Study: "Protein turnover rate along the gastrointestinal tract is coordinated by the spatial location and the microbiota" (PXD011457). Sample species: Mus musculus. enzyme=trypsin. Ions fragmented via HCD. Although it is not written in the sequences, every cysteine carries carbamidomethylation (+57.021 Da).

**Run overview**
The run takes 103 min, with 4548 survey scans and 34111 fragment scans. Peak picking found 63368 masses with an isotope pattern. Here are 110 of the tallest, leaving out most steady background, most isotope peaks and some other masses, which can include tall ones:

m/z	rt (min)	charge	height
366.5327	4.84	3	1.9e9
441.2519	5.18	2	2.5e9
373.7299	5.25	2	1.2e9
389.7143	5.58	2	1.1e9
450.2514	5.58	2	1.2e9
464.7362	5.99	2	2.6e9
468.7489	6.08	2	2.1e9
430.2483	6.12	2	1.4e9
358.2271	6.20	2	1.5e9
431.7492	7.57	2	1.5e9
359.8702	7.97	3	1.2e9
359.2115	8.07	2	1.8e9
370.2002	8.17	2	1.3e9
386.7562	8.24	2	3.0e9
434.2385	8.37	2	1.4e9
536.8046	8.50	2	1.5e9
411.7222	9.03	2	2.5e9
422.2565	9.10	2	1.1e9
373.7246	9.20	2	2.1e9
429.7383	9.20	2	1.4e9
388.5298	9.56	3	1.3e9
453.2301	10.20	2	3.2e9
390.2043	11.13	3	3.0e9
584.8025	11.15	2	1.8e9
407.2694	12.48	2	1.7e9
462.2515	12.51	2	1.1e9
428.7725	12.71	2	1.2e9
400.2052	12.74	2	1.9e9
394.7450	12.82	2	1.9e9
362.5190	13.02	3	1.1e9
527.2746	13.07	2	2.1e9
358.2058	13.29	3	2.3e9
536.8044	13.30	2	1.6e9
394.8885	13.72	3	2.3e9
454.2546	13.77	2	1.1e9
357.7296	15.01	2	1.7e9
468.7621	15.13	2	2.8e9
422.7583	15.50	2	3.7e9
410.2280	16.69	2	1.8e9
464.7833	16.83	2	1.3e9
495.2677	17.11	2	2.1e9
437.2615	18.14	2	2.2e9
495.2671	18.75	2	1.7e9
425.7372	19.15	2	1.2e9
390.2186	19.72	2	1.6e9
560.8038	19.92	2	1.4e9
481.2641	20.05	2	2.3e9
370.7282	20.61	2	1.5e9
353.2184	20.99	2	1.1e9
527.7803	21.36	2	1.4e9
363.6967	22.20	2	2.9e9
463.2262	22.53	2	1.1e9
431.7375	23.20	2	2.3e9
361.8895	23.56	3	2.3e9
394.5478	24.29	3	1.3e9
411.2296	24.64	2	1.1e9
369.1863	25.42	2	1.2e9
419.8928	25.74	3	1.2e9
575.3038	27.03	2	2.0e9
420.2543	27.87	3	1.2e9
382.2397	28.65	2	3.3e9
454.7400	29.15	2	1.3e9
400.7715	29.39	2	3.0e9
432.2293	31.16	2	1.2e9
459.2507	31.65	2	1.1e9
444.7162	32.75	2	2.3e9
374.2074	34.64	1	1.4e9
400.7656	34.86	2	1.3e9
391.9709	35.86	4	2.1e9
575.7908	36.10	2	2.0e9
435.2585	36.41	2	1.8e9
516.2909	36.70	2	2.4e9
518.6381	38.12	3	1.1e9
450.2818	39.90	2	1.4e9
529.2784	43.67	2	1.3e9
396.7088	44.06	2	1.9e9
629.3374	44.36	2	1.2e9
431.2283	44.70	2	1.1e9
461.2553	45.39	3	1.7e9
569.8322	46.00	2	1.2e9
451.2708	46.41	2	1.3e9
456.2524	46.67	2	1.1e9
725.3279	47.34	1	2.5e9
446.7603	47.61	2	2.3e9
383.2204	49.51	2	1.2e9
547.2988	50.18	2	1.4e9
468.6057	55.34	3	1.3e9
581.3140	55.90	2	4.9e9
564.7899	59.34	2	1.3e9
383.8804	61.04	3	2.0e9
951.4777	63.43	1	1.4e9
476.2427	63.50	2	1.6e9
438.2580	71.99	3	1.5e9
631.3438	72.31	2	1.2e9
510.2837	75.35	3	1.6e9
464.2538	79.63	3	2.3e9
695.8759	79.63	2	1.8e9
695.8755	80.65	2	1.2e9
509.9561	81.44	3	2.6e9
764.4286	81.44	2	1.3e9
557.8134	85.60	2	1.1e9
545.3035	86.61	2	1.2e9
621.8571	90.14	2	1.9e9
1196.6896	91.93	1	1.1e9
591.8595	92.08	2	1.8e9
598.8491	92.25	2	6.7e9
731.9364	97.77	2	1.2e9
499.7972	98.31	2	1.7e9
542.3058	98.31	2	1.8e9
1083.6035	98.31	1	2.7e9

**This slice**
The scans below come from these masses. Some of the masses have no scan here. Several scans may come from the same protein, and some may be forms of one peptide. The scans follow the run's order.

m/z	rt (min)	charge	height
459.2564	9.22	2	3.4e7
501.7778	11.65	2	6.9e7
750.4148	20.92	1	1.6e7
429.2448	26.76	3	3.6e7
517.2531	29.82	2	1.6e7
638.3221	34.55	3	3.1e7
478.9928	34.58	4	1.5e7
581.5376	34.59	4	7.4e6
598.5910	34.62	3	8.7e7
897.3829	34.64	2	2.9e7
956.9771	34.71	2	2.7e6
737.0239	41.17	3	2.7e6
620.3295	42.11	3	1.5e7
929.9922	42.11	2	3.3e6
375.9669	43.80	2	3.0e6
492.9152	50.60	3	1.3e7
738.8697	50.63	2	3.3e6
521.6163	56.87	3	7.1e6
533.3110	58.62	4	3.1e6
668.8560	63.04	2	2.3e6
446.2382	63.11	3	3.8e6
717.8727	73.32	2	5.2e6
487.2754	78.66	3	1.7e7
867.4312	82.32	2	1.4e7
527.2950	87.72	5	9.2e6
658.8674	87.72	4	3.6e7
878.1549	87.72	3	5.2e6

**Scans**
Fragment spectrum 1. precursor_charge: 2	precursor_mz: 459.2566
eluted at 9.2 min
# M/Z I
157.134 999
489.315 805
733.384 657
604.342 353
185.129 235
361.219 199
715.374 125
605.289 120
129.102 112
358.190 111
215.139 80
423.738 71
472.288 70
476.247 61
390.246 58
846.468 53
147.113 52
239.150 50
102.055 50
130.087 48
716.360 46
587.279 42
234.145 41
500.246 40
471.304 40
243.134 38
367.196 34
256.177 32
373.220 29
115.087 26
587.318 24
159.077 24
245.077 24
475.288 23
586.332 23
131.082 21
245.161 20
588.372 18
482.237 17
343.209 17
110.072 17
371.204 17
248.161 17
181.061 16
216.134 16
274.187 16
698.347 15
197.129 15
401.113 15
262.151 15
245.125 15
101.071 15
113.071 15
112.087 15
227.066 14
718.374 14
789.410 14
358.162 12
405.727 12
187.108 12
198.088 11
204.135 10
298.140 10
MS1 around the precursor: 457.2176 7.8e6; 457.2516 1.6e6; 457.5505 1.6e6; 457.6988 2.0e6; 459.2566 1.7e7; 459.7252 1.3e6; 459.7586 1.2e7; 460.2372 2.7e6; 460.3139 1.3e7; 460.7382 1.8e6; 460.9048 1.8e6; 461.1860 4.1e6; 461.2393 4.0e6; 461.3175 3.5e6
Assignments: {"147.11": "y1 +K", "234.15": "y2 +S", "390.25": "y3 +R", "489.32": "y4 +V", "245.16": "y4^2", "604.34": "y5 +D", "733.38": "y6 +E", "367.20": "y6^2", "846.47": "y7 +L", "423.74": "y7^2", "185.13": "b2 +AL", "129.10": "y1-H2O", "130.09": "y1-NH3", "216.13": "y2-H2O", "373.22": "y3-NH3", "471.30": "y4-H2O", "472.29": "y4-NH3", "586.33": "y5-H2O", "587.32": "y5-NH3", "715.37": "y6-H2O", "716.36": "y6-NH3", "358.19": "y6-H2O^2", "157.13": "a2", "215.14": "internal LE-CO", "227.07": "internal ED-H2O", "243.13": "internal LE", "245.08": "internal ED", "256.18": "internal VR", "343.21": "internal VRS", "358.16": "internal LED", "371.20": "internal DVR", "500.25": "internal EDVR", "102.06": "imm. E", "112.09": "imm. R-NH3"}
Possible peptides:
* ALEDVRSK [confident]

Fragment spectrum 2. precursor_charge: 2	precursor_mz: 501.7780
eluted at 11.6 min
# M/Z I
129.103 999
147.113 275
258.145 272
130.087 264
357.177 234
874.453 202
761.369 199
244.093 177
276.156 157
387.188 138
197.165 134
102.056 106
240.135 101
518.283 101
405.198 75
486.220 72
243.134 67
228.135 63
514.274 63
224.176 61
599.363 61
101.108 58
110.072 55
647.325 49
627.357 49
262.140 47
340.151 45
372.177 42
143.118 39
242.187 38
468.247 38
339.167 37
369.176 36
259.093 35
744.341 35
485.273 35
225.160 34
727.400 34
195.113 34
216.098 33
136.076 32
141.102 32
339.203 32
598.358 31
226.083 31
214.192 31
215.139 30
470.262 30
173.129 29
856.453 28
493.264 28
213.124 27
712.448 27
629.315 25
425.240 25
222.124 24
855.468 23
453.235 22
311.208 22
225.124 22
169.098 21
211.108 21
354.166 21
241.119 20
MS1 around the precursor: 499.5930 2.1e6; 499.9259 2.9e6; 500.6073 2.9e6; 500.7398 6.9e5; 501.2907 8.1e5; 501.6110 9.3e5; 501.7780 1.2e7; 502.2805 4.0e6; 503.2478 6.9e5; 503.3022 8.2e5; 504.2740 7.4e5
Assignments: {"147.11": "y1 +K", "276.16": "y2 +E", "405.20": "y3 +E", "518.28": "y4 +L", "647.33": "y5 +E", "761.37": "y6 +N", "874.45": "y7 +L", "242.19": "b2 +KL", "485.27": "b4 +NE", "598.36": "b5 +L", "727.40": "b6 +E", "129.10": "y1-H2O", "130.09": "y1-NH3", "258.15": "y2-H2O", "387.19": "y3-H2O", "629.32": "y5-H2O", "744.34": "y6-NH3", "224.18": "b2-H2O", "225.16": "b2-NH3", "339.20": "b3-NH3", "468.25": "b4-NH3", "101.11": "a1", "214.19": "a2", "493.26": "parent-NH3^2", "215.14": "internal EL-CO", "216.10": "internal NE-CO", "225.12": "internal EL-H2O", "226.08": "internal NE-H2O", "228.14": "internal LN", "243.13": "internal EL", "244.09": "internal NE", "259.09": "internal EE", "339.17": "internal LNE-H2O", "354.17": "internal ELE-H2O", "357.18": "internal LNE", "372.18": "internal ELE", "470.26": "internal LNEL", "486.22": "internal NELE", "102.06": "imm. E"}
Possible peptides:
* KLNELEEK [confident]

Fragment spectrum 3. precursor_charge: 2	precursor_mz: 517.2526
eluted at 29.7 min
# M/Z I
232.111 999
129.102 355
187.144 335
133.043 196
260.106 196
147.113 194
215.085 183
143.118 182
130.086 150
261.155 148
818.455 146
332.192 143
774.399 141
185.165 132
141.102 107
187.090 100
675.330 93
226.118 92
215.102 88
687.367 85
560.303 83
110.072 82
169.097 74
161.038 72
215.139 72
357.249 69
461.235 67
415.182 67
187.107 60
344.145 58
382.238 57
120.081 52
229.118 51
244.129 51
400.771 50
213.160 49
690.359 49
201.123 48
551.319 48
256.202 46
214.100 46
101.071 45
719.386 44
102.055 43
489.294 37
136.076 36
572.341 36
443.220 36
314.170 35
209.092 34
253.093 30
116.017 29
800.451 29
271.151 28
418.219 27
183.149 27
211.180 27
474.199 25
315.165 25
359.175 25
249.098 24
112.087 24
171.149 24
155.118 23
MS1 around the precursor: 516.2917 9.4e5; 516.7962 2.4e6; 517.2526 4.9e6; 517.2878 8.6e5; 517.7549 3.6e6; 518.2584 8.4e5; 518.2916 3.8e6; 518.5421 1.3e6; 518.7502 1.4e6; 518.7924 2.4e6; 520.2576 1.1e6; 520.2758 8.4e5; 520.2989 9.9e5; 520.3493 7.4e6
Assignments: {"147.11": "y1 +K", "261.16": "y2 +N", "332.19": "y3 +A", "461.24": "y4 +E", "560.30": "y5 +V", "675.33": "y6 +D", "774.40": "y7 +V", "260.11": "b2 +CV", "359.18": "b3 +V", "474.20": "b4 +D", "129.10": "y1-H2O", "130.09": "y1-NH3", "244.13": "y2-NH3", "315.17": "y3-NH3", "443.22": "y4-H2O", "133.04": "a1", "232.11": "a2", "187.11": "internal VD-CO", "201.12": "internal VE-CO", "215.10": "internal VD", "229.12": "internal VE", "314.17": "internal VVD", "344.15": "internal DVE", "415.18": "internal DVEA", "102.06": "imm. E"}
Possible peptides:
* CVVDVEANK [confident]

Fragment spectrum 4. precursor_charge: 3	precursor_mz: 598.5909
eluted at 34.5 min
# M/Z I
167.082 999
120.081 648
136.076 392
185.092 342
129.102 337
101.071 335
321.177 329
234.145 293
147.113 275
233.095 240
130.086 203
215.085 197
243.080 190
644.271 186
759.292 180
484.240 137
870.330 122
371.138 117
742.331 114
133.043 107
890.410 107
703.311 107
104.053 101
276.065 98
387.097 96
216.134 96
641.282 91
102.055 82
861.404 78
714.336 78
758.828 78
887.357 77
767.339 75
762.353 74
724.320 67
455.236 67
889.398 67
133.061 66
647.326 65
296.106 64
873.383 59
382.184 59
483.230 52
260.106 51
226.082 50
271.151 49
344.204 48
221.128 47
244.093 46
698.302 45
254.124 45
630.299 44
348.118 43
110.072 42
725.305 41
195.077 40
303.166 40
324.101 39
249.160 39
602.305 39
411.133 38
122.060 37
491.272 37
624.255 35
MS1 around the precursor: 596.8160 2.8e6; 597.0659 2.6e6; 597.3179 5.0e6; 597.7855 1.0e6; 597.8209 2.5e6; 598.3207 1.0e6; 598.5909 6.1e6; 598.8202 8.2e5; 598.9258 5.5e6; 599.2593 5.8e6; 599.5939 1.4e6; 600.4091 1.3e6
Assignments: {"147.11": "y1 +K", "234.15": "y2 +S", "321.18": "y3 +S", "484.24": "y4 +Y", "644.27": "y5 +C", "759.29": "y6 +D", "887.36": "y7 +Q", "703.31": "y11^2", "767.34": "y12^2 +Q", "129.10": "y1-H2O", "130.09": "y1-NH3", "216.13": "y2-H2O", "303.17": "y3-H2O", "870.33": "y7-NH3", "758.83": "y12-NH3^2", "243.08": "b2-H2O", "371.14": "b3-H2O", "641.28": "b5-H2O", "742.33": "b6-H2O", "889.40": "b7-H2O", "102.06": "a1", "233.10": "a2", "244.09": "internal QD", "260.11": "internal MQ", "271.15": "internal NR", "276.07": "internal DC", "296.11": "internal CY-CO", "324.10": "internal CY", "411.13": "internal CYS", "101.07": "imm. Q", "104.05": "imm. M", "120.08": "imm. F", "133.04": "imm. C(cam)", "136.08": "imm. Y"}
Possible peptides:
* EMQNRTFQDCYSSK [confident]

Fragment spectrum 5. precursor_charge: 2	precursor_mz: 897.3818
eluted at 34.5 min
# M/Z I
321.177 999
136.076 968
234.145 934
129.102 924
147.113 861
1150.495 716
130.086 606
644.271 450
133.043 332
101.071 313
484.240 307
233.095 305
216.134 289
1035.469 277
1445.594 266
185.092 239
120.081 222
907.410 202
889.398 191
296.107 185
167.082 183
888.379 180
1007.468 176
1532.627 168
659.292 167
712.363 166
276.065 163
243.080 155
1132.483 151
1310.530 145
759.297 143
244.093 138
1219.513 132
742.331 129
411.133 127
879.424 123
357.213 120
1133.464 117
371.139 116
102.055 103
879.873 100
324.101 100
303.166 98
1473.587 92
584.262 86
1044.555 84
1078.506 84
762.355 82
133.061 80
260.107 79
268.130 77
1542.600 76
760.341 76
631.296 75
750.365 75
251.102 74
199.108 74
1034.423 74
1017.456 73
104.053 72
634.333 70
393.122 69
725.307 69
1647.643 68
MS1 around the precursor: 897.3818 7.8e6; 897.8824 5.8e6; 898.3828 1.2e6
Same neutral mass as scan 4, in a different charge state and at about the same time. Shared peaks include scan 4's y1, y2, y3, y4, y5 and y6.
Assignments: {"147.11": "y1 +K", "234.15": "y2 +S", "321.18": "y3 +S", "484.24": "y4 +Y", "644.27": "y5 +C", "759.30": "y6 +D", "1034.42": "y8 +FQ", "659.29": "b5", "760.34": "b6 +T", "907.41": "b7 +F", "1035.47": "b8 +Q", "1150.50": "b9 +D", "1310.53": "b10 +C", "1473.59": "b11 +Y", "1647.64": "b13 +SS", "129.10": "y1-H2O", "130.09": "y1-NH3", "216.13": "y2-H2O", "303.17": "y3-H2O", "243.08": "b2-H2O", "371.14": "b3-H2O", "742.33": "b6-H2O", "889.40": "b7-H2O", "1017.46": "b8-H2O", "1132.48": "b9-H2O", "1133.46": "b9-NH3", "1542.60": "b12-H2O", "102.06": "a1", "233.10": "a2", "631.30": "a5", "1007.47": "a8", "1445.59": "a11", "888.38": "parent-H2O^2", "244.09": "internal QD", "251.10": "internal YS", "260.11": "internal MQ", "276.07": "internal DC", "296.11": "internal CY-CO", "324.10": "internal CY", "393.12": "internal CYS-H2O", "411.13": "internal CYS", "101.07": "imm. Q", "104.05": "imm. M", "120.08": "imm. F", "133.04": "imm. C(cam)", "136.08": "imm. Y"}
Possible peptides:
* EMQNRTFQDCYSSK [confident]

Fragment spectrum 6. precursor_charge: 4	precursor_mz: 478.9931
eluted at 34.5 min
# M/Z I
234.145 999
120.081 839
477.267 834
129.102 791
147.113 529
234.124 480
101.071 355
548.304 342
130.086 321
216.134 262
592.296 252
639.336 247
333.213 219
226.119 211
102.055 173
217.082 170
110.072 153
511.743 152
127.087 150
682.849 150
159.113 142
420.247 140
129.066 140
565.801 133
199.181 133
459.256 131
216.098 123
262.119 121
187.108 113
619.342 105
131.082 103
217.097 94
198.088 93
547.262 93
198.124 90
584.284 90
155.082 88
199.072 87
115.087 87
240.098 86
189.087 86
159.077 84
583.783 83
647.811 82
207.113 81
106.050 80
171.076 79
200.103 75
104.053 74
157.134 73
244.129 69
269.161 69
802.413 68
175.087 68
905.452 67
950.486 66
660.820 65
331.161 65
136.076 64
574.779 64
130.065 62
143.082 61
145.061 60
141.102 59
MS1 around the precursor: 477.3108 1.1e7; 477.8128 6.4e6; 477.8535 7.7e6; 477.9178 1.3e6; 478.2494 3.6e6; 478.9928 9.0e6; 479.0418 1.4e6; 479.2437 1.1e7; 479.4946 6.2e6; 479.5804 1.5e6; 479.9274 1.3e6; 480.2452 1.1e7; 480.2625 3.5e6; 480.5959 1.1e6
Assignments: {"147.11": "y1 +K", "234.15": "y2 +S", "333.21": "y3 +V", "420.25": "y4 +S", "477.27": "y5 +G", "548.30": "y6 +A", "619.34": "y7 +A", "262.12": "b2 +NF", "547.26": "b4 +ER", "950.49": "b7 +KFQ", "583.78": "b9^2 +SE", "647.81": "b10^2 +Q", "129.10": "y1-H2O", "130.09": "y1-NH3", "216.13": "y2-H2O", "459.26": "y5-H2O", "574.78": "b9-H2O^2", "234.12": "a2", "115.09": "internal AA-CO", "129.07": "internal AG", "143.08": "internal AA", "145.06": "internal GS", "159.11": "internal SV-CO", "187.11": "internal SV", "189.09": "internal SE-CO", "198.09": "internal QS-H2O", "199.07": "internal SE-H2O", "200.10": "internal QA", "216.10": "internal QS", "217.08": "internal SE", "226.12": "internal GSV-H2O", "244.13": "internal GSV", "331.16": "internal GSVS", "101.07": "imm. Q", "102.06": "imm. E", "120.08": "imm. F", "584.28": "b9^2 iso1"}
Possible peptides:
* NFERKFQSEQAAGSVSK [confident]

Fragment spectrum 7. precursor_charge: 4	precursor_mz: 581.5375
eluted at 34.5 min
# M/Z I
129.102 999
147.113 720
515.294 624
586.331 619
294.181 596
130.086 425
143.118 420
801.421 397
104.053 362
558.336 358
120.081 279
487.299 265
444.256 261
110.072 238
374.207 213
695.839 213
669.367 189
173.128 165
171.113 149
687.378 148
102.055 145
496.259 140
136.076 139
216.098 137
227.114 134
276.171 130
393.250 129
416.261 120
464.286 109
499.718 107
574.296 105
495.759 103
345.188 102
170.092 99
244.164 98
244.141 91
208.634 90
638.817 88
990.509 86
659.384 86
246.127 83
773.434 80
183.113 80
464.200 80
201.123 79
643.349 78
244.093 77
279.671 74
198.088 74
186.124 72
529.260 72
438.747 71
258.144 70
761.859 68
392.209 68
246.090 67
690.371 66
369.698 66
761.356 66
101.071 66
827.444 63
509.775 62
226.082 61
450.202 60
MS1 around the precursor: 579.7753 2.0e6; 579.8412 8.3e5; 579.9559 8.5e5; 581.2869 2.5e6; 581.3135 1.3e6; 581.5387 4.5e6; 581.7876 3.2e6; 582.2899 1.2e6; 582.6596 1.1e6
Assignments: {"147.11": "y1 +K", "294.18": "y2 +F", "393.25": "y3 +V", "464.29": "y4 +A", "509.78": "y9^2", "574.30": "y10^2 +E", "638.82": "y11^2 +E", "695.84": "y12^2 +N", "761.36": "y13^2 +M", "244.14": "b2 +SR", "345.19": "b3 +T", "444.26": "b4 +V", "515.29": "b5 +A", "586.33": "b6 +A", "687.38": "b7 +T", "801.42": "b8 +N", "129.10": "y1-H2O", "130.09": "y1-NH3", "276.17": "y2-H2O", "827.44": "y7-NH3", "227.11": "b2-NH3", "669.37": "b7-H2O", "392.21": "b8-H2O^2", "416.26": "a4", "487.30": "a5", "558.34": "a6", "659.38": "a7", "143.12": "internal VA-CO", "171.11": "internal VA", "173.13": "internal TV-CO", "183.11": "internal TV-H2O", "198.09": "internal TN-H2O", "201.12": "internal TV", "216.10": "internal TN", "226.08": "internal NE-H2O", "244.09": "internal NE", "246.09": "internal NM", "102.06": "imm. E", "104.05": "imm. M", "110.07": "imm. H", "120.08": "imm. F", "761.86": "y13^2 iso1"}
Possible peptides:
* SRTVAATNMNEESSRSHAVFK isolated at M+1 [confident]

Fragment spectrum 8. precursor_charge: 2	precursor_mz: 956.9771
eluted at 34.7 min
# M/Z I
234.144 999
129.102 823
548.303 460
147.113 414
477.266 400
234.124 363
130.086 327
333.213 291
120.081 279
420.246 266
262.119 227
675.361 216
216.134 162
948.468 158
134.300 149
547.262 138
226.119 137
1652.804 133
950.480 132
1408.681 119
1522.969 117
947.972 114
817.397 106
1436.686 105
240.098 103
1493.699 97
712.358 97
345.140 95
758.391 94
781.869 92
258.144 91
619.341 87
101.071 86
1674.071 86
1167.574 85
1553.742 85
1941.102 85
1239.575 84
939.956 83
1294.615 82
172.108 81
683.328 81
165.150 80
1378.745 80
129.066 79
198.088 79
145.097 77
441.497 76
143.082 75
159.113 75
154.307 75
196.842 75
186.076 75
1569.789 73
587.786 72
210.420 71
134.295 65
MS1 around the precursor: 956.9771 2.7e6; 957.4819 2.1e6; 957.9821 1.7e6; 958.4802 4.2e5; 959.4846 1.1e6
The same neutral mass as scan 6, at another charge and at about the same time. The peaks in common include scan 6's b7, y1, y2, y3, y4, y5, y6 and y7.
Assignments: {"147.11": "y1 +K", "234.14": "y2 +S", "333.21": "y3 +V", "420.25": "y4 +S", "477.27": "y5 +G", "548.30": "y6 +A", "619.34": "y7 +A", "262.12": "b2 +NF", "547.26": "b4 +ER", "675.36": "b5 +K", "950.48": "b7 +FQ", "1294.62": "b10 +SEQ", "683.33": "b11^2 +A", "1436.69": "b12 +A", "1493.70": "b13 +G", "129.10": "y1-H2O", "130.09": "y1-NH3", "216.13": "y2-H2O", "781.87": "b14-H2O^2", "234.12": "a2", "947.97": "parent-H2O^2", "948.47": "parent-NH3^2", "129.07": "internal AG", "143.08": "internal AA", "345.14": "internal QSE", "101.07": "imm. Q", "120.08": "imm. F"}
Possible peptides:
* NFERKFQSEQAAGSVSK [confident]

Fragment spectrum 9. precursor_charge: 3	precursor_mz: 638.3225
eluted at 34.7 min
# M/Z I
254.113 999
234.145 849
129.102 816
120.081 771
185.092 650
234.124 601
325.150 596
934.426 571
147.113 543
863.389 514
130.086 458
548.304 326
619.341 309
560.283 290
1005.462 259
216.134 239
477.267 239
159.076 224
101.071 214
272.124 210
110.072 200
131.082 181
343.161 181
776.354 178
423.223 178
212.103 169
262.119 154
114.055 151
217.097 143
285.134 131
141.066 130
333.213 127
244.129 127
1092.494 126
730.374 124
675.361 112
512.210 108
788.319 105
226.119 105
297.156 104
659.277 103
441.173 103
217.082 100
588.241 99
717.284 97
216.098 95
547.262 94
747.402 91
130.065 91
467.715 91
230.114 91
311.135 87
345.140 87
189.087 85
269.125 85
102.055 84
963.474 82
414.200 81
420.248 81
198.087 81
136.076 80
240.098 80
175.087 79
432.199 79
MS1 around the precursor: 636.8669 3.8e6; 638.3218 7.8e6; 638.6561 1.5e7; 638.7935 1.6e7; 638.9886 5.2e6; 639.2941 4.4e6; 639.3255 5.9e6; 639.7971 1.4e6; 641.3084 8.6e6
Same neutral mass as scan 6, in a different charge state and at about the same time. Shared peaks include scan 6's b4, y1, y2, y3, y4, y5, y6 and y7.
Assignments: {"147.11": "y1 +K", "234.15": "y2 +S", "333.21": "y3 +V", "420.25": "y4 +S", "477.27": "y5 +G", "548.30": "y6 +A", "619.34": "y7 +A", "747.40": "y8 +Q", "963.47": "y10 +SE", "262.12": "b2 +NF", "547.26": "b4 +ER", "675.36": "b5 +K", "129.10": "y1-H2O", "130.09": "y1-NH3", "216.13": "y2-H2O", "730.37": "y8-NH3", "234.12": "a2", "198.09": "internal AGS-H2O", "216.10": "internal AGS", "226.12": "internal GSV-H2O", "244.13": "internal GSV", "345.14": "internal QSE", "101.07": "imm. Q", "102.06": "imm. E", "120.08": "imm. F"}
Possible peptides:
* NFERKFQSEQAAGSVSK [confident]

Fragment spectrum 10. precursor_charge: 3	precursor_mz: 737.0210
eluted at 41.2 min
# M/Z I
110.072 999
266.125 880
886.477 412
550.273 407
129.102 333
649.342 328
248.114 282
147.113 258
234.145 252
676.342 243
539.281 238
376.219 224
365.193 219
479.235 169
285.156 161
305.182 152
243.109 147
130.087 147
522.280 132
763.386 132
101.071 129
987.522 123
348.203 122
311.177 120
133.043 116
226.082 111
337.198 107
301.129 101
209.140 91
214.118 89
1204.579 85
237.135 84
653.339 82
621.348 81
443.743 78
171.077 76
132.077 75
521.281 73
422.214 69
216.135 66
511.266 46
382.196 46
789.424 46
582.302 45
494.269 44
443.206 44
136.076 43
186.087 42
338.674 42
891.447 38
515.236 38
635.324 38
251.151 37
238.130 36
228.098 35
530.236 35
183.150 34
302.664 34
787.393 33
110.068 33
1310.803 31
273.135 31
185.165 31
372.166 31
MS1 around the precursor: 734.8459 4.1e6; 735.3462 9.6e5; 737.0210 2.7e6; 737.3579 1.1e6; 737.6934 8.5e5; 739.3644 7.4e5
Assignments: {"147.11": "y1 +K", "234.15": "y2 +S", "305.18": "y3 +A", "376.22": "y4 +A", "539.28": "y5 +Y", "676.34": "y6 +H", "338.67": "y6^2", "789.42": "y7 +L", "886.48": "y8 +P", "443.74": "y8^2", "987.52": "y9 +T", "494.27": "y9^2", "1204.58": "y11 +GC", "266.13": "b3 +GAH", "365.19": "b4 +V", "479.24": "b5 +N", "550.27": "b6 +A", "649.34": "b7 +V", "763.39": "b8 +N", "382.20": "b8^2", "891.45": "b9 +Q", "129.10": "y1-H2O", "130.09": "y1-NH3", "216.14": "y2-H2O", "248.11": "b3-H2O", "101.07": "a2", "238.13": "a3", "337.20": "a4", "522.28": "a6", "621.35": "a7", "186.09": "internal NA", "209.14": "internal HV-CO", "214.12": "internal VN", "237.14": "internal HV", "243.11": "internal NQ", "251.15": "internal LH", "273.14": "internal HY-CO", "285.16": "internal VNA", "301.13": "internal HY", "348.20": "internal PLH", "372.17": "internal HYA", "422.21": "internal AHVN", "443.21": "internal HYAA", "511.27": "internal PLHY", "582.30": "internal PLHYA", "653.34": "internal PLHYAA", "110.07": "imm. H", "133.04": "imm. C(cam)", "136.08": "imm. Y"}
Possible peptides:
* GAHVNAVNQNGCTPLHYAASK [confident]

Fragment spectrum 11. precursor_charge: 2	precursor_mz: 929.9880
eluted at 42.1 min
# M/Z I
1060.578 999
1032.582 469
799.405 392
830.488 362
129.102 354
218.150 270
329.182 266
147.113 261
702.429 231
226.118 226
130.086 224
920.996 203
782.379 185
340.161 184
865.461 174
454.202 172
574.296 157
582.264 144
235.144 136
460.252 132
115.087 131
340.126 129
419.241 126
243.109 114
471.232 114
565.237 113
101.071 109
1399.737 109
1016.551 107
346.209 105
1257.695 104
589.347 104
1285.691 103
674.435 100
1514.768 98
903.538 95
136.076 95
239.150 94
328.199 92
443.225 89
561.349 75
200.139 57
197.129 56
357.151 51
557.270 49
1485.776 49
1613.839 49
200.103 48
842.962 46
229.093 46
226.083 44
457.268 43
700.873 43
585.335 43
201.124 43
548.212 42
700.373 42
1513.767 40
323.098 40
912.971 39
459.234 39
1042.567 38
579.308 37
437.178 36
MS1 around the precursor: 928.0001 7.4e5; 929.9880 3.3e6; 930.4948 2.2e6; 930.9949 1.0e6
Assignments: {"147.11": "y1 +K", "218.15": "y2 +A", "346.21": "y3 +Q", "460.25": "y4 +N", "574.30": "y5 +N", "799.41": "y7 +PQ", "419.24": "b3 +YVR", "589.35": "b5 +GL", "702.43": "b6 +L", "830.49": "b7 +Q", "1060.58": "b9 +TE", "1285.69": "b11 +PQ", "1399.74": "b12 +N", "700.37": "b12^2", "1513.77": "b13 +N", "129.10": "y1-H2O", "130.09": "y1-NH3", "200.14": "y2-H2O", "201.12": "y2-NH3", "328.20": "y3-H2O", "329.18": "y3-NH3", "443.23": "y4-NH3", "557.27": "y5-NH3", "782.38": "y7-NH3", "459.23": "b4-NH3", "457.27": "b8-H2O^2", "1042.57": "b9-H2O", "235.14": "a2", "561.35": "a5", "674.44": "a6", "1032.58": "a9", "1257.70": "a11", "1485.78": "a13", "921.00": "parent-H2O^2", "200.10": "internal QA", "226.12": "internal PQ", "229.09": "internal NN", "243.11": "internal QN", "340.16": "internal PQN", "357.15": "internal QNN", "454.20": "internal PQNN", "582.26": "internal PQNNQ", "101.07": "imm. Q", "136.08": "imm. Y", "700.87": "b12^2 iso1"}
Possible peptides:
* YVRGLLQTEPQNNQAK [fairly confident]

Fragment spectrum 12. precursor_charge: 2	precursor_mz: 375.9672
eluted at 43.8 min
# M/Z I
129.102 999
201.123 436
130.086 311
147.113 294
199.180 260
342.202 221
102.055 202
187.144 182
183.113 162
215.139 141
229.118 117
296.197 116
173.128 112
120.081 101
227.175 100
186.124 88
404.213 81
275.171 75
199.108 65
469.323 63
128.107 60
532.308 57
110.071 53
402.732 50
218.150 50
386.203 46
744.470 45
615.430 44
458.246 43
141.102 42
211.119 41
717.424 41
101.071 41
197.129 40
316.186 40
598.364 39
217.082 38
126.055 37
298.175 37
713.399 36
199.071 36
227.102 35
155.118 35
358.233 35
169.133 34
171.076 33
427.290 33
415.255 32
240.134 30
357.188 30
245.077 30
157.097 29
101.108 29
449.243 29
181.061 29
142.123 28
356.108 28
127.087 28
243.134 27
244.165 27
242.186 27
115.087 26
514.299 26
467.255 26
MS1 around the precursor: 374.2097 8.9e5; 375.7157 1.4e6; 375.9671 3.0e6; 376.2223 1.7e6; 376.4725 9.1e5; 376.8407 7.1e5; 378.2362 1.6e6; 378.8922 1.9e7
Assignments: no assignments
Possible peptides: unidentified

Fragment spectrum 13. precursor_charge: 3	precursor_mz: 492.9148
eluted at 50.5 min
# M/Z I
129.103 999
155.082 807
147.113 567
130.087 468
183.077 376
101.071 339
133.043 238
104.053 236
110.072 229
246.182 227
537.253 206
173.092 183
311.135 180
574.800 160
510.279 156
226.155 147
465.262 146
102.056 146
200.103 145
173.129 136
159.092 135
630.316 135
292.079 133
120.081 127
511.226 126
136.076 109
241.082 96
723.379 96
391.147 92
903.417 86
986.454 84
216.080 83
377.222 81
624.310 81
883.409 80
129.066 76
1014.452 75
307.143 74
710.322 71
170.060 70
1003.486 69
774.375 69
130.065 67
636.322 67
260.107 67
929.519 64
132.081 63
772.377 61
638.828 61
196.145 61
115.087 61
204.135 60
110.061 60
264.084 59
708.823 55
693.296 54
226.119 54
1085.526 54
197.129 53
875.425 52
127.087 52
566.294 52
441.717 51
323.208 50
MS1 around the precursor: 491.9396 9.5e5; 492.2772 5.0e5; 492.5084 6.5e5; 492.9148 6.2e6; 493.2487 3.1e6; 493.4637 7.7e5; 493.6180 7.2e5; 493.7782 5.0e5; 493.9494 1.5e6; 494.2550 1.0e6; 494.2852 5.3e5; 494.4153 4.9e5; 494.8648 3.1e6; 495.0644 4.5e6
Assignments: {"147.11": "y1 +K", "246.18": "y2 +V", "377.22": "y3 +M", "537.25": "y4 +C", "636.32": "y5 +V", "510.28": "y8^2 +NRL", "574.80": "y9^2 +E", "638.83": "y10^2 +Q", "129.10": "y1-H2O", "130.09": "y1-NH3", "630.32": "y10-NH3^2", "183.08": "b2-H2O", "311.14": "b3-H2O", "710.32": "b6-H2O", "102.06": "a1", "173.09": "a2", "391.15": "internal VCM", "101.07": "imm. Q", "104.05": "imm. M", "133.04": "imm. C(cam)"}
Possible peptides:
* EAQENRLVCMVK [confident]

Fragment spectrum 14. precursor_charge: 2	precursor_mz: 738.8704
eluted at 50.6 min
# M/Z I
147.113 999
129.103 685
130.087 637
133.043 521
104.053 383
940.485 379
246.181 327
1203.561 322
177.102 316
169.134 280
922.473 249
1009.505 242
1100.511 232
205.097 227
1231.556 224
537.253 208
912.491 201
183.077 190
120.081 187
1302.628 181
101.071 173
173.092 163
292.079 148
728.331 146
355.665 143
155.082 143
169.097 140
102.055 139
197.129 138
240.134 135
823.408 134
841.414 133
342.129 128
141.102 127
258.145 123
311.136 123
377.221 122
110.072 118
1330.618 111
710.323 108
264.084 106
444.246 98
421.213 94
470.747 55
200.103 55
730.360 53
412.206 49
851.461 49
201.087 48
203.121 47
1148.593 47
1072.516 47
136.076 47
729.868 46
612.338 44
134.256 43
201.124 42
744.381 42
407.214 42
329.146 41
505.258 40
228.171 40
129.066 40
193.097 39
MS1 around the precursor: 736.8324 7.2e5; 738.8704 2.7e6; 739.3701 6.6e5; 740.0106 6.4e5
Same neutral mass as scan 13, at another charge and at about the same time. The peaks in common include scan 13's y1, y2, y3 and y4.
Assignments: {"147.11": "y1 +K", "246.18": "y2 +V", "377.22": "y3 +M", "537.25": "y4 +C", "1148.59": "y9", "201.09": "b2 +EA", "329.15": "b3 +Q", "728.33": "b6 +ENR", "841.41": "b7 +L", "421.21": "b7^2", "940.49": "b8 +V", "470.75": "b8^2", "1100.51": "b9 +C", "1231.56": "b10 +M", "1330.62": "b11 +V", "129.10": "y1-H2O", "130.09": "y1-NH3", "228.17": "y2-H2O", "183.08": "b2-H2O", "311.14": "b3-H2O", "710.32": "b6-H2O", "355.67": "b6-H2O^2", "823.41": "b7-H2O", "412.21": "b7-H2O^2", "922.47": "b8-H2O", "102.06": "a1", "173.09": "a2", "912.49": "a8", "1072.52": "a9", "1203.56": "a10", "1302.63": "a11", "729.87": "parent-H2O^2", "730.36": "parent-NH3^2", "200.10": "internal AQ", "264.08": "internal CM-CO", "292.08": "internal CM", "101.07": "imm. Q", "104.05": "imm. M", "133.04": "imm. C(cam)"}
Possible peptides:
* EAQENRLVCMVK [confident]

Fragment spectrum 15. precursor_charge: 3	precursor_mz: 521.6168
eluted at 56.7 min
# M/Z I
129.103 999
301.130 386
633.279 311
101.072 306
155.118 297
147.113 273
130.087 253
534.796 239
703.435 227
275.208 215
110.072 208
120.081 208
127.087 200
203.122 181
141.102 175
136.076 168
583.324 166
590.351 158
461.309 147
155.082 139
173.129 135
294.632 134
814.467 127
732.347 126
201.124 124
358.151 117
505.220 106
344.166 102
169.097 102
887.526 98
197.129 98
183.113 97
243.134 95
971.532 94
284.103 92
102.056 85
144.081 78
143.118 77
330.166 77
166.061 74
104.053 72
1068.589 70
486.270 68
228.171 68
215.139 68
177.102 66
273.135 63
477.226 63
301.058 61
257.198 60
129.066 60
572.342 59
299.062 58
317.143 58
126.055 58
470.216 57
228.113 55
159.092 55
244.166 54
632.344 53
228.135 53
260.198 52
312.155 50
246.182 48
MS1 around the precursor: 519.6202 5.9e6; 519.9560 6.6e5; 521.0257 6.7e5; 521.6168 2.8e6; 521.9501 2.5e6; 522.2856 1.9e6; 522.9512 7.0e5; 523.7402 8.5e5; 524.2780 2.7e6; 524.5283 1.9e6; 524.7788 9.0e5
Assignments: {"147.11": "y1 +K", "275.21": "y2 +K", "461.31": "y4 +SV", "590.35": "y5 +E", "703.44": "y6 +L", "301.13": "b2 +YH", "358.15": "b3 +G", "505.22": "b4 +F", "633.28": "b5 +Q", "317.14": "b5^2", "732.35": "b6 +V", "129.10": "y1-H2O", "130.09": "y1-NH3", "257.20": "y2-H2O", "572.34": "y5-H2O", "814.47": "y7-NH3", "273.14": "a2", "477.23": "a4", "312.16": "internal LES-H2O", "330.17": "internal LES", "470.22": "internal HGFQ", "101.07": "imm. Q", "102.06": "imm. E", "110.07": "imm. H", "120.08": "imm. F", "136.08": "imm. Y"}
Possible peptides:
* YHGFQVQLESVKK [confident]

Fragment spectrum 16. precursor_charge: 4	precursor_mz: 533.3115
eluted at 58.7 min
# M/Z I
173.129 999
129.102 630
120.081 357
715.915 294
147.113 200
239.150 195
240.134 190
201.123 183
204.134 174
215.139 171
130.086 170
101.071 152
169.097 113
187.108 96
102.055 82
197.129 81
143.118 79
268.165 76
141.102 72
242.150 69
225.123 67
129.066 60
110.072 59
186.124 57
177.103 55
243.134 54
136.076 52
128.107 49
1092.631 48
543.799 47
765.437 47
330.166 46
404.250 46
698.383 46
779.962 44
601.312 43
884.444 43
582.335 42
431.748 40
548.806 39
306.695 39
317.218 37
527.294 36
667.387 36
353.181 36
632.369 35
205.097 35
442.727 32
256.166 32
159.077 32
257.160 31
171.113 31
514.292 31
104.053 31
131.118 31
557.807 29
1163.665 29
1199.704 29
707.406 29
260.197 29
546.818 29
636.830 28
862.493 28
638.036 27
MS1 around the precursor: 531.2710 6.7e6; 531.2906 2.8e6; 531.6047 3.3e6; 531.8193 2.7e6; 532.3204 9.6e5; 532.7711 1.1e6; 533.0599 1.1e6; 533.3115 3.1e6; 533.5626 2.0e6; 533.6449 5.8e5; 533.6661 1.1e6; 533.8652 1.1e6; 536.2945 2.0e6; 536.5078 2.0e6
Assignments: {"147.11": "y1 +K", "204.13": "y2 +G", "317.22": "y3 +L", "404.25": "y4 +S", "1092.63": "y10", "546.82": "y10^2", "1163.67": "y11 +A", "582.34": "y11^2", "667.39": "y13^2 +AV", "715.92": "y14^2 +P", "779.96": "y15^2 +K", "201.12": "b2 +SL", "330.17": "b3 +E", "129.10": "y1-H2O", "130.09": "y1-NH3", "186.12": "y2-H2O", "187.11": "y2-NH3", "707.41": "y14-NH3^2", "173.13": "a2", "141.10": "internal PA-CO", "143.12": "internal AV-CO", "169.10": "internal PA", "171.11": "internal AV", "215.14": "internal LE-CO", "225.12": "internal LE-H2O", "242.15": "internal IQ", "243.13": "internal LE", "257.16": "internal QK", "268.17": "internal PAV", "101.07": "imm. Q", "102.06": "imm. E", "110.07": "imm. H"}
Possible peptides:
* SLEIQKPAVAPRHGLQSLGK isolated at M+1 [confident]

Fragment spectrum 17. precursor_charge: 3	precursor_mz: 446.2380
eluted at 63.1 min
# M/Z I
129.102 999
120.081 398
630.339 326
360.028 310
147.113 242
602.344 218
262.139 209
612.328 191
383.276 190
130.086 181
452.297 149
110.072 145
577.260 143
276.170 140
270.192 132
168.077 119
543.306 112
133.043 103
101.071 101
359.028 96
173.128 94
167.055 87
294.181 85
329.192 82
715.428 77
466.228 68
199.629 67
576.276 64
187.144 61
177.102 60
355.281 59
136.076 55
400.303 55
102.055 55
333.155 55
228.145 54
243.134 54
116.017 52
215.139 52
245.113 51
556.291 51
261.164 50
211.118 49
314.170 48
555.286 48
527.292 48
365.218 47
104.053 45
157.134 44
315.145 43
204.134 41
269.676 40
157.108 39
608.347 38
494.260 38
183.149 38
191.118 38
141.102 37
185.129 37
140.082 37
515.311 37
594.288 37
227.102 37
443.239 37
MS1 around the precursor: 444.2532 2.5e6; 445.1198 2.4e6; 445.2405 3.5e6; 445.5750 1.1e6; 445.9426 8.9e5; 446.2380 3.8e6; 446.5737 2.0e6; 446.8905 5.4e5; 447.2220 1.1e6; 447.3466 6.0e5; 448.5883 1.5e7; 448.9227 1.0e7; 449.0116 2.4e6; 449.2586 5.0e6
Assignments: {"262.14": "y2 +KD", "466.23": "y4 +GF", "594.29": "y5 +Q", "270.19": "b2 +RI", "383.28": "b3 +L", "543.31": "b4 +C", "630.34": "b5 +S", "245.11": "y2-NH3", "576.28": "y5-H2O", "577.26": "y5-NH3", "612.33": "b5-H2O", "355.28": "a3", "515.31": "a4", "602.34": "a5", "333.16": "internal QGF", "101.07": "imm. Q", "120.08": "imm. F", "133.04": "imm. C(cam)"}
Possible peptides:
* RILCSIQGFKD [confident]
Another precursor seems to contribute: ARTPETALEAFK/3 at m/z 445.24, with y1 147.11, b2 228.15, y2 294.18, b3 329.19, y3 365.22, y4 494.26, b5 555.29

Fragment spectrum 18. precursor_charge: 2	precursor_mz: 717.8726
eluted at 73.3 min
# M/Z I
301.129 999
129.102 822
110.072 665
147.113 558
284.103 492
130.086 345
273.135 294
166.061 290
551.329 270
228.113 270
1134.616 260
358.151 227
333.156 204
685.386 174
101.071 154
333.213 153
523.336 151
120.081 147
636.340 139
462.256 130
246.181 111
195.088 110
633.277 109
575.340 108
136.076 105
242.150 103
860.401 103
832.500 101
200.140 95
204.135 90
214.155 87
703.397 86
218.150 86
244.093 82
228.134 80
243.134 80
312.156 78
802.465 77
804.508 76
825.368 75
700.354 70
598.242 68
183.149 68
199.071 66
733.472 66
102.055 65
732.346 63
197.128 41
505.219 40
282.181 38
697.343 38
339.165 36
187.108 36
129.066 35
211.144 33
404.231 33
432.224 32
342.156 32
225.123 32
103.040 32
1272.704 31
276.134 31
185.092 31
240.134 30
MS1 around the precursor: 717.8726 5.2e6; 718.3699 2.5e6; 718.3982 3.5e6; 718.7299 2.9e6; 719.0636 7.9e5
Relative to scan 15, the neutral mass is about 128.10 Da lighter. Shared peaks include scan 15's b2, b3, b4, b5, b6 and y1. Moved by the same mass: scan 15's y4 to 333.21 (y3 here), y5 to 462.26 (y4 here), y6 to 575.34 (y5 here).
Assignments: {"147.11": "y1 +K", "246.18": "y2 +V", "333.21": "y3 +S", "462.26": "y4 +E", "575.34": "y5 +L", "703.40": "y6 +Q", "802.47": "y7 +V", "1134.62": "y10 +GFQ", "636.34": "y11^2 +H", "301.13": "b2 +YH", "358.15": "b3 +G", "505.22": "b4 +F", "633.28": "b5 +Q", "732.35": "b6 +V", "860.40": "b7 +Q", "129.10": "y1-H2O", "130.09": "y1-NH3", "685.39": "y6-H2O", "273.14": "a2", "187.11": "internal SV", "195.09": "internal HG", "200.14": "internal QV-CO", "214.16": "internal QL-CO", "225.12": "internal LE-H2O", "228.13": "internal QV", "242.15": "internal QL", "243.13": "internal LE", "276.13": "internal FQ", "333.16": "internal GFQ", "342.16": "internal HGF", "432.22": "internal GFQV", "101.07": "imm. Q", "102.06": "imm. E", "110.07": "imm. H", "120.08": "imm. F", "136.08": "imm. Y"}
Possible peptides:
* YHGFQVQLESVK [confident]

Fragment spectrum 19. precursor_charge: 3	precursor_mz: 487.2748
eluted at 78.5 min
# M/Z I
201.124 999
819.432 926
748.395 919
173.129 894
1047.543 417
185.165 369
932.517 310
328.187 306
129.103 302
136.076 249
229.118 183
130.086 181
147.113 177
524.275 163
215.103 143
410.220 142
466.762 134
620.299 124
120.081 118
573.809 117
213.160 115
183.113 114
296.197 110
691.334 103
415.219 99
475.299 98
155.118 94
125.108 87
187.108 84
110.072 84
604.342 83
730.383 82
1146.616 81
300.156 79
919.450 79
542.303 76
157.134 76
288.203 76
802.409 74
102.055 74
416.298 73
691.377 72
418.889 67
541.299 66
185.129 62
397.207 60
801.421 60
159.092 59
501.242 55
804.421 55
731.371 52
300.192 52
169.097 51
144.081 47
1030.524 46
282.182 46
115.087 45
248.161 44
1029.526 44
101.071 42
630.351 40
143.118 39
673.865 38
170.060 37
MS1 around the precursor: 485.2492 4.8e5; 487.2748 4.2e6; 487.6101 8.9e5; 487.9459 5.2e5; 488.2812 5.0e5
Assignments: {"147.11": "y1 +K", "248.16": "y2 +T", "475.30": "y4 +RA", "604.34": "y5 +E", "691.38": "y6 +S", "748.40": "y7 +G", "819.43": "y8 +A", "410.22": "y8^2", "932.52": "y9 +L", "466.76": "y9^2", "1047.54": "y10 +D", "524.28": "y10^2", "1146.62": "y11 +V", "573.81": "y11^2", "630.35": "y12^2 +L", "673.87": "y13^2 +S", "201.12": "b2 +LS", "129.10": "y1-H2O", "130.09": "y1-NH3", "730.38": "y7-H2O", "731.37": "y7-NH3", "801.42": "y8-H2O", "802.41": "y8-NH3", "1029.53": "y10-H2O", "1030.52": "y10-NH3", "183.11": "b2-H2O", "296.20": "b3-H2O", "173.13": "a2", "157.13": "internal LA-CO", "185.13": "internal LA", "185.17": "internal LV-CO", "187.11": "internal VD-CO", "213.16": "internal LV", "215.10": "internal VD", "229.12": "internal DL", "282.18": "internal SLV-H2O", "300.16": "internal DLA", "300.19": "internal SLV", "328.19": "internal LVD", "415.22": "internal SLVD", "102.06": "imm. E"}
Possible peptides:
* LSLVDLAGSERATK [confident]

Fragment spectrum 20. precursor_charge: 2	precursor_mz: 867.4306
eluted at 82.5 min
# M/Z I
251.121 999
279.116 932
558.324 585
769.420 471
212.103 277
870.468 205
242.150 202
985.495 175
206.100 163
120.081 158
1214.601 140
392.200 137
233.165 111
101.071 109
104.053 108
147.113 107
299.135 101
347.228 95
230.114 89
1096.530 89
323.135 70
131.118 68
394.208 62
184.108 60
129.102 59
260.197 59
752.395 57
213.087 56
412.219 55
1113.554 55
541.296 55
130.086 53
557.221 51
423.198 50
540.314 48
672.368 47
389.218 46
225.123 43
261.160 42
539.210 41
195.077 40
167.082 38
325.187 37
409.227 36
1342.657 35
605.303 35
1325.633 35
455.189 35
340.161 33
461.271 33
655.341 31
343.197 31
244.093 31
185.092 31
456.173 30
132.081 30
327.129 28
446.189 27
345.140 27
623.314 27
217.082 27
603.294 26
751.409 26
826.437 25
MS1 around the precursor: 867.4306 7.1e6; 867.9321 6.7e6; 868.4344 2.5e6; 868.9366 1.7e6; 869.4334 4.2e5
Assignments: no assignments
Possible peptides: no peptide assigned

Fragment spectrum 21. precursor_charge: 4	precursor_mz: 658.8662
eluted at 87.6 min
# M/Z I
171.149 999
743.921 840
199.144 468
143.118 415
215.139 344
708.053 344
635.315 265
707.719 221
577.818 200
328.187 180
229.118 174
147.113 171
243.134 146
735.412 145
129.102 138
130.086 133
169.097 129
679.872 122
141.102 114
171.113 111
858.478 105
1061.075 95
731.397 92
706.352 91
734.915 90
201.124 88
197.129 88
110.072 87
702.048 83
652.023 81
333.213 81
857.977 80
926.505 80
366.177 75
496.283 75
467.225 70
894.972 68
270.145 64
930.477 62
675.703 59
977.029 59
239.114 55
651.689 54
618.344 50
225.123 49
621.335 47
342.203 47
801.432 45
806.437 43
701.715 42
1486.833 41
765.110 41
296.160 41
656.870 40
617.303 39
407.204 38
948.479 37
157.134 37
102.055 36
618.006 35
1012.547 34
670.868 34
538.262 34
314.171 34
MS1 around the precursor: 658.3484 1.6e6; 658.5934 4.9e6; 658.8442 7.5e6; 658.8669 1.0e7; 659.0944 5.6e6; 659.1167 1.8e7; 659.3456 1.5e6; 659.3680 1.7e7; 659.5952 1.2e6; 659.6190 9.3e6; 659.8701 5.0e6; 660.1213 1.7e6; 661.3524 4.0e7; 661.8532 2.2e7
Assignments: {"147.11": "y1 +K", "333.21": "y3 +SV", "1486.83": "y13", "743.92": "y13^2", "496.28": "y13^3", "801.43": "y14^2 +D", "857.98": "y15^2 +L", "926.51": "y16^2 +H", "618.01": "y16^3", "977.03": "y17^2 +T", "651.69": "y17^3", "1012.55": "y18^2 +A", "1061.08": "y19^2 +P", "707.72": "y19^3", "731.40": "y20^3 +A", "199.14": "b2 +VV", "328.19": "b3 +E", "129.10": "y1-H2O", "130.09": "y1-NH3", "734.92": "y13-H2O^2", "735.41": "y13-NH3^2", "171.15": "a2", "141.10": "internal AP-CO", "169.10": "internal AP", "197.13": "internal LT-H2O", "201.12": "internal VE-CO", "215.14": "internal LT", "225.12": "internal EI-H2O", "229.12": "internal VE", "239.11": "internal TH", "243.13": "internal EI", "270.15": "internal PAT", "296.16": "internal EIA-H2O", "314.17": "internal EIA", "342.20": "internal VEI", "366.18": "internal HLD", "407.20": "internal PATH", "467.23": "internal THLD", "635.32": "internal PATHLD", "102.06": "imm. E", "110.07": "imm. H", "618.34": "y16^3 iso1", "652.02": "y17^3 iso1", "708.05": "y19^3 iso1", "858.48": "y15^2 iso1"}
Possible peptides:
* VVEIAPATHLDPQLRSRLTSDSVK [confident]

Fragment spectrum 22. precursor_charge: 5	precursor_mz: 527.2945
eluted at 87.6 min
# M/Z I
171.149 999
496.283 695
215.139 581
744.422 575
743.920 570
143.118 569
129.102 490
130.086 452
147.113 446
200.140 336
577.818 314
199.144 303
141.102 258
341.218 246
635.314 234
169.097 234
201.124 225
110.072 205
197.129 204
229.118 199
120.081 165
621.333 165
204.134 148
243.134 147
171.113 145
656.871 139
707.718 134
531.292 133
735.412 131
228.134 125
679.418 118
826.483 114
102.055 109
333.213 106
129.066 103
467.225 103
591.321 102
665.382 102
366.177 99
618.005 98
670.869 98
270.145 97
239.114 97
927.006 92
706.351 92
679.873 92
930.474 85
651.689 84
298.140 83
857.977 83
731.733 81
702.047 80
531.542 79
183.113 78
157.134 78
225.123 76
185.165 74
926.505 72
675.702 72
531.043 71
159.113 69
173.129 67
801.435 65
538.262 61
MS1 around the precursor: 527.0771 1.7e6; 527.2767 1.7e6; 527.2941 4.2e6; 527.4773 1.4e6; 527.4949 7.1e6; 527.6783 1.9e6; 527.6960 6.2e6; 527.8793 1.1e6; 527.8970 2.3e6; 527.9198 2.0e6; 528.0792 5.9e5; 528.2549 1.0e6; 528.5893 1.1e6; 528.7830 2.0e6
The same neutral mass as scan 21, in a different charge state and at about the same time. Shared peaks include that scan's y13^2, y13^3, y14^2, y15^2, y16^2, y16^3, y17^3 and y19^3.
Assignments: {"147.11": "y1 +K", "333.21": "y3 +SV", "743.92": "y13^2", "496.28": "y13^3", "801.44": "y14^2 +D", "857.98": "y15^2 +L", "926.51": "y16^2 +H", "618.01": "y16^3", "651.69": "y17^3 +T", "707.72": "y19^3 +PA", "199.14": "b2 +VV", "129.10": "y1-H2O", "130.09": "y1-NH3", "735.41": "y13-NH3^2", "171.15": "a2", "270.15": "internal PAT", "366.18": "internal HLD", "467.23": "internal THLD", "635.31": "internal PATHLD", "102.06": "imm. E", "110.07": "imm. H", "744.42": "y13^2 iso1", "927.01": "y16^2 iso1"}
Possible peptides:
* VVEIAPATHLDPQLRSRLTSDSVK [fairly confident]

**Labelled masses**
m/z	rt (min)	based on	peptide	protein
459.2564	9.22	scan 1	ALEDVRSK	Trim25
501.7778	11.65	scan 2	KLNELEEK	Guca2b
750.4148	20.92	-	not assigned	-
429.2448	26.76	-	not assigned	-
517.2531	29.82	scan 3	CVVDVEANK	Kif13b
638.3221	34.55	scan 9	NFERKFQSEQAAGSVSK	Fis1
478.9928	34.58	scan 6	NFERKFQSEQAAGSVSK	Fis1
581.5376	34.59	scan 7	SRTVAATNMNEESSRSHAVFK isolated at M+1	Kif13b
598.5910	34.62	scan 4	EMQNRTFQDCYSSK	Echs1
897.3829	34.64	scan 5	EMQNRTFQDCYSSK	Echs1
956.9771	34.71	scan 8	NFERKFQSEQAAGSVSK	Fis1
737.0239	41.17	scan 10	GAHVNAVNQNGCTPLHYAASK	Psmd10
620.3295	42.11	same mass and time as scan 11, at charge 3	YVRGLLQTEPQNNQAK	Fis1
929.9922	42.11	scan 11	YVRGLLQTEPQNNQAK	Fis1
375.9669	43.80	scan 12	not assigned	-
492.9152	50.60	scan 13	EAQENRLVCMVK	Kif13b
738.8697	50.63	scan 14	EAQENRLVCMVK	Kif13b
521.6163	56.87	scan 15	YHGFQVQLESVKK	Guca2b
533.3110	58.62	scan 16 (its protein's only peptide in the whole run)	SLEIQKPAVAPRHGLQSLGK isolated at M+1	Prrc2a (rests on one peptide)
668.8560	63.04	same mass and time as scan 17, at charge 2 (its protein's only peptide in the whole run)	RILCSIQGFKD	Epha1 (rests on one peptide)
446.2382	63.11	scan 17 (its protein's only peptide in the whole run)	RILCSIQGFKD	Epha1 (rests on one peptide)
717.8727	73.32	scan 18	YHGFQVQLESVK	Guca2b
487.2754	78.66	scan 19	LSLVDLAGSERATK	Kif13b
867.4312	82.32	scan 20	not assigned	-
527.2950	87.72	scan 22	VVEIAPATHLDPQLRSRLTSDSVK	Pc
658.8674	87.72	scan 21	VVEIAPATHLDPQLRSRLTSDSVK	Pc
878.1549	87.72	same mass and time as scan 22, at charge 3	VVEIAPATHLDPQLRSRLTSDSVK	Pc

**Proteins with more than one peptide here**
- Scans 2, 15 and 18: 3 peptides of Guanylate cyclase activator 2B (Guca2b, O09051). These scans cover residues 26-45 of its 106 residues.
- Scans 3, 7, 13, 14 and 19: 4 peptides of Kinesin family member 13B (Kif13b, A0A286YCV9). These scans cover residues 26-34, 207-227, 249-262 and 862-873 of its 1847 residues.
- Scans 6, 8, 9 and 11: 2 peptides of Mitochondrial fission 1 protein (Fis1, Q9CQ92). These scans cover residues 16-32 and 93-108 of its 152 residues.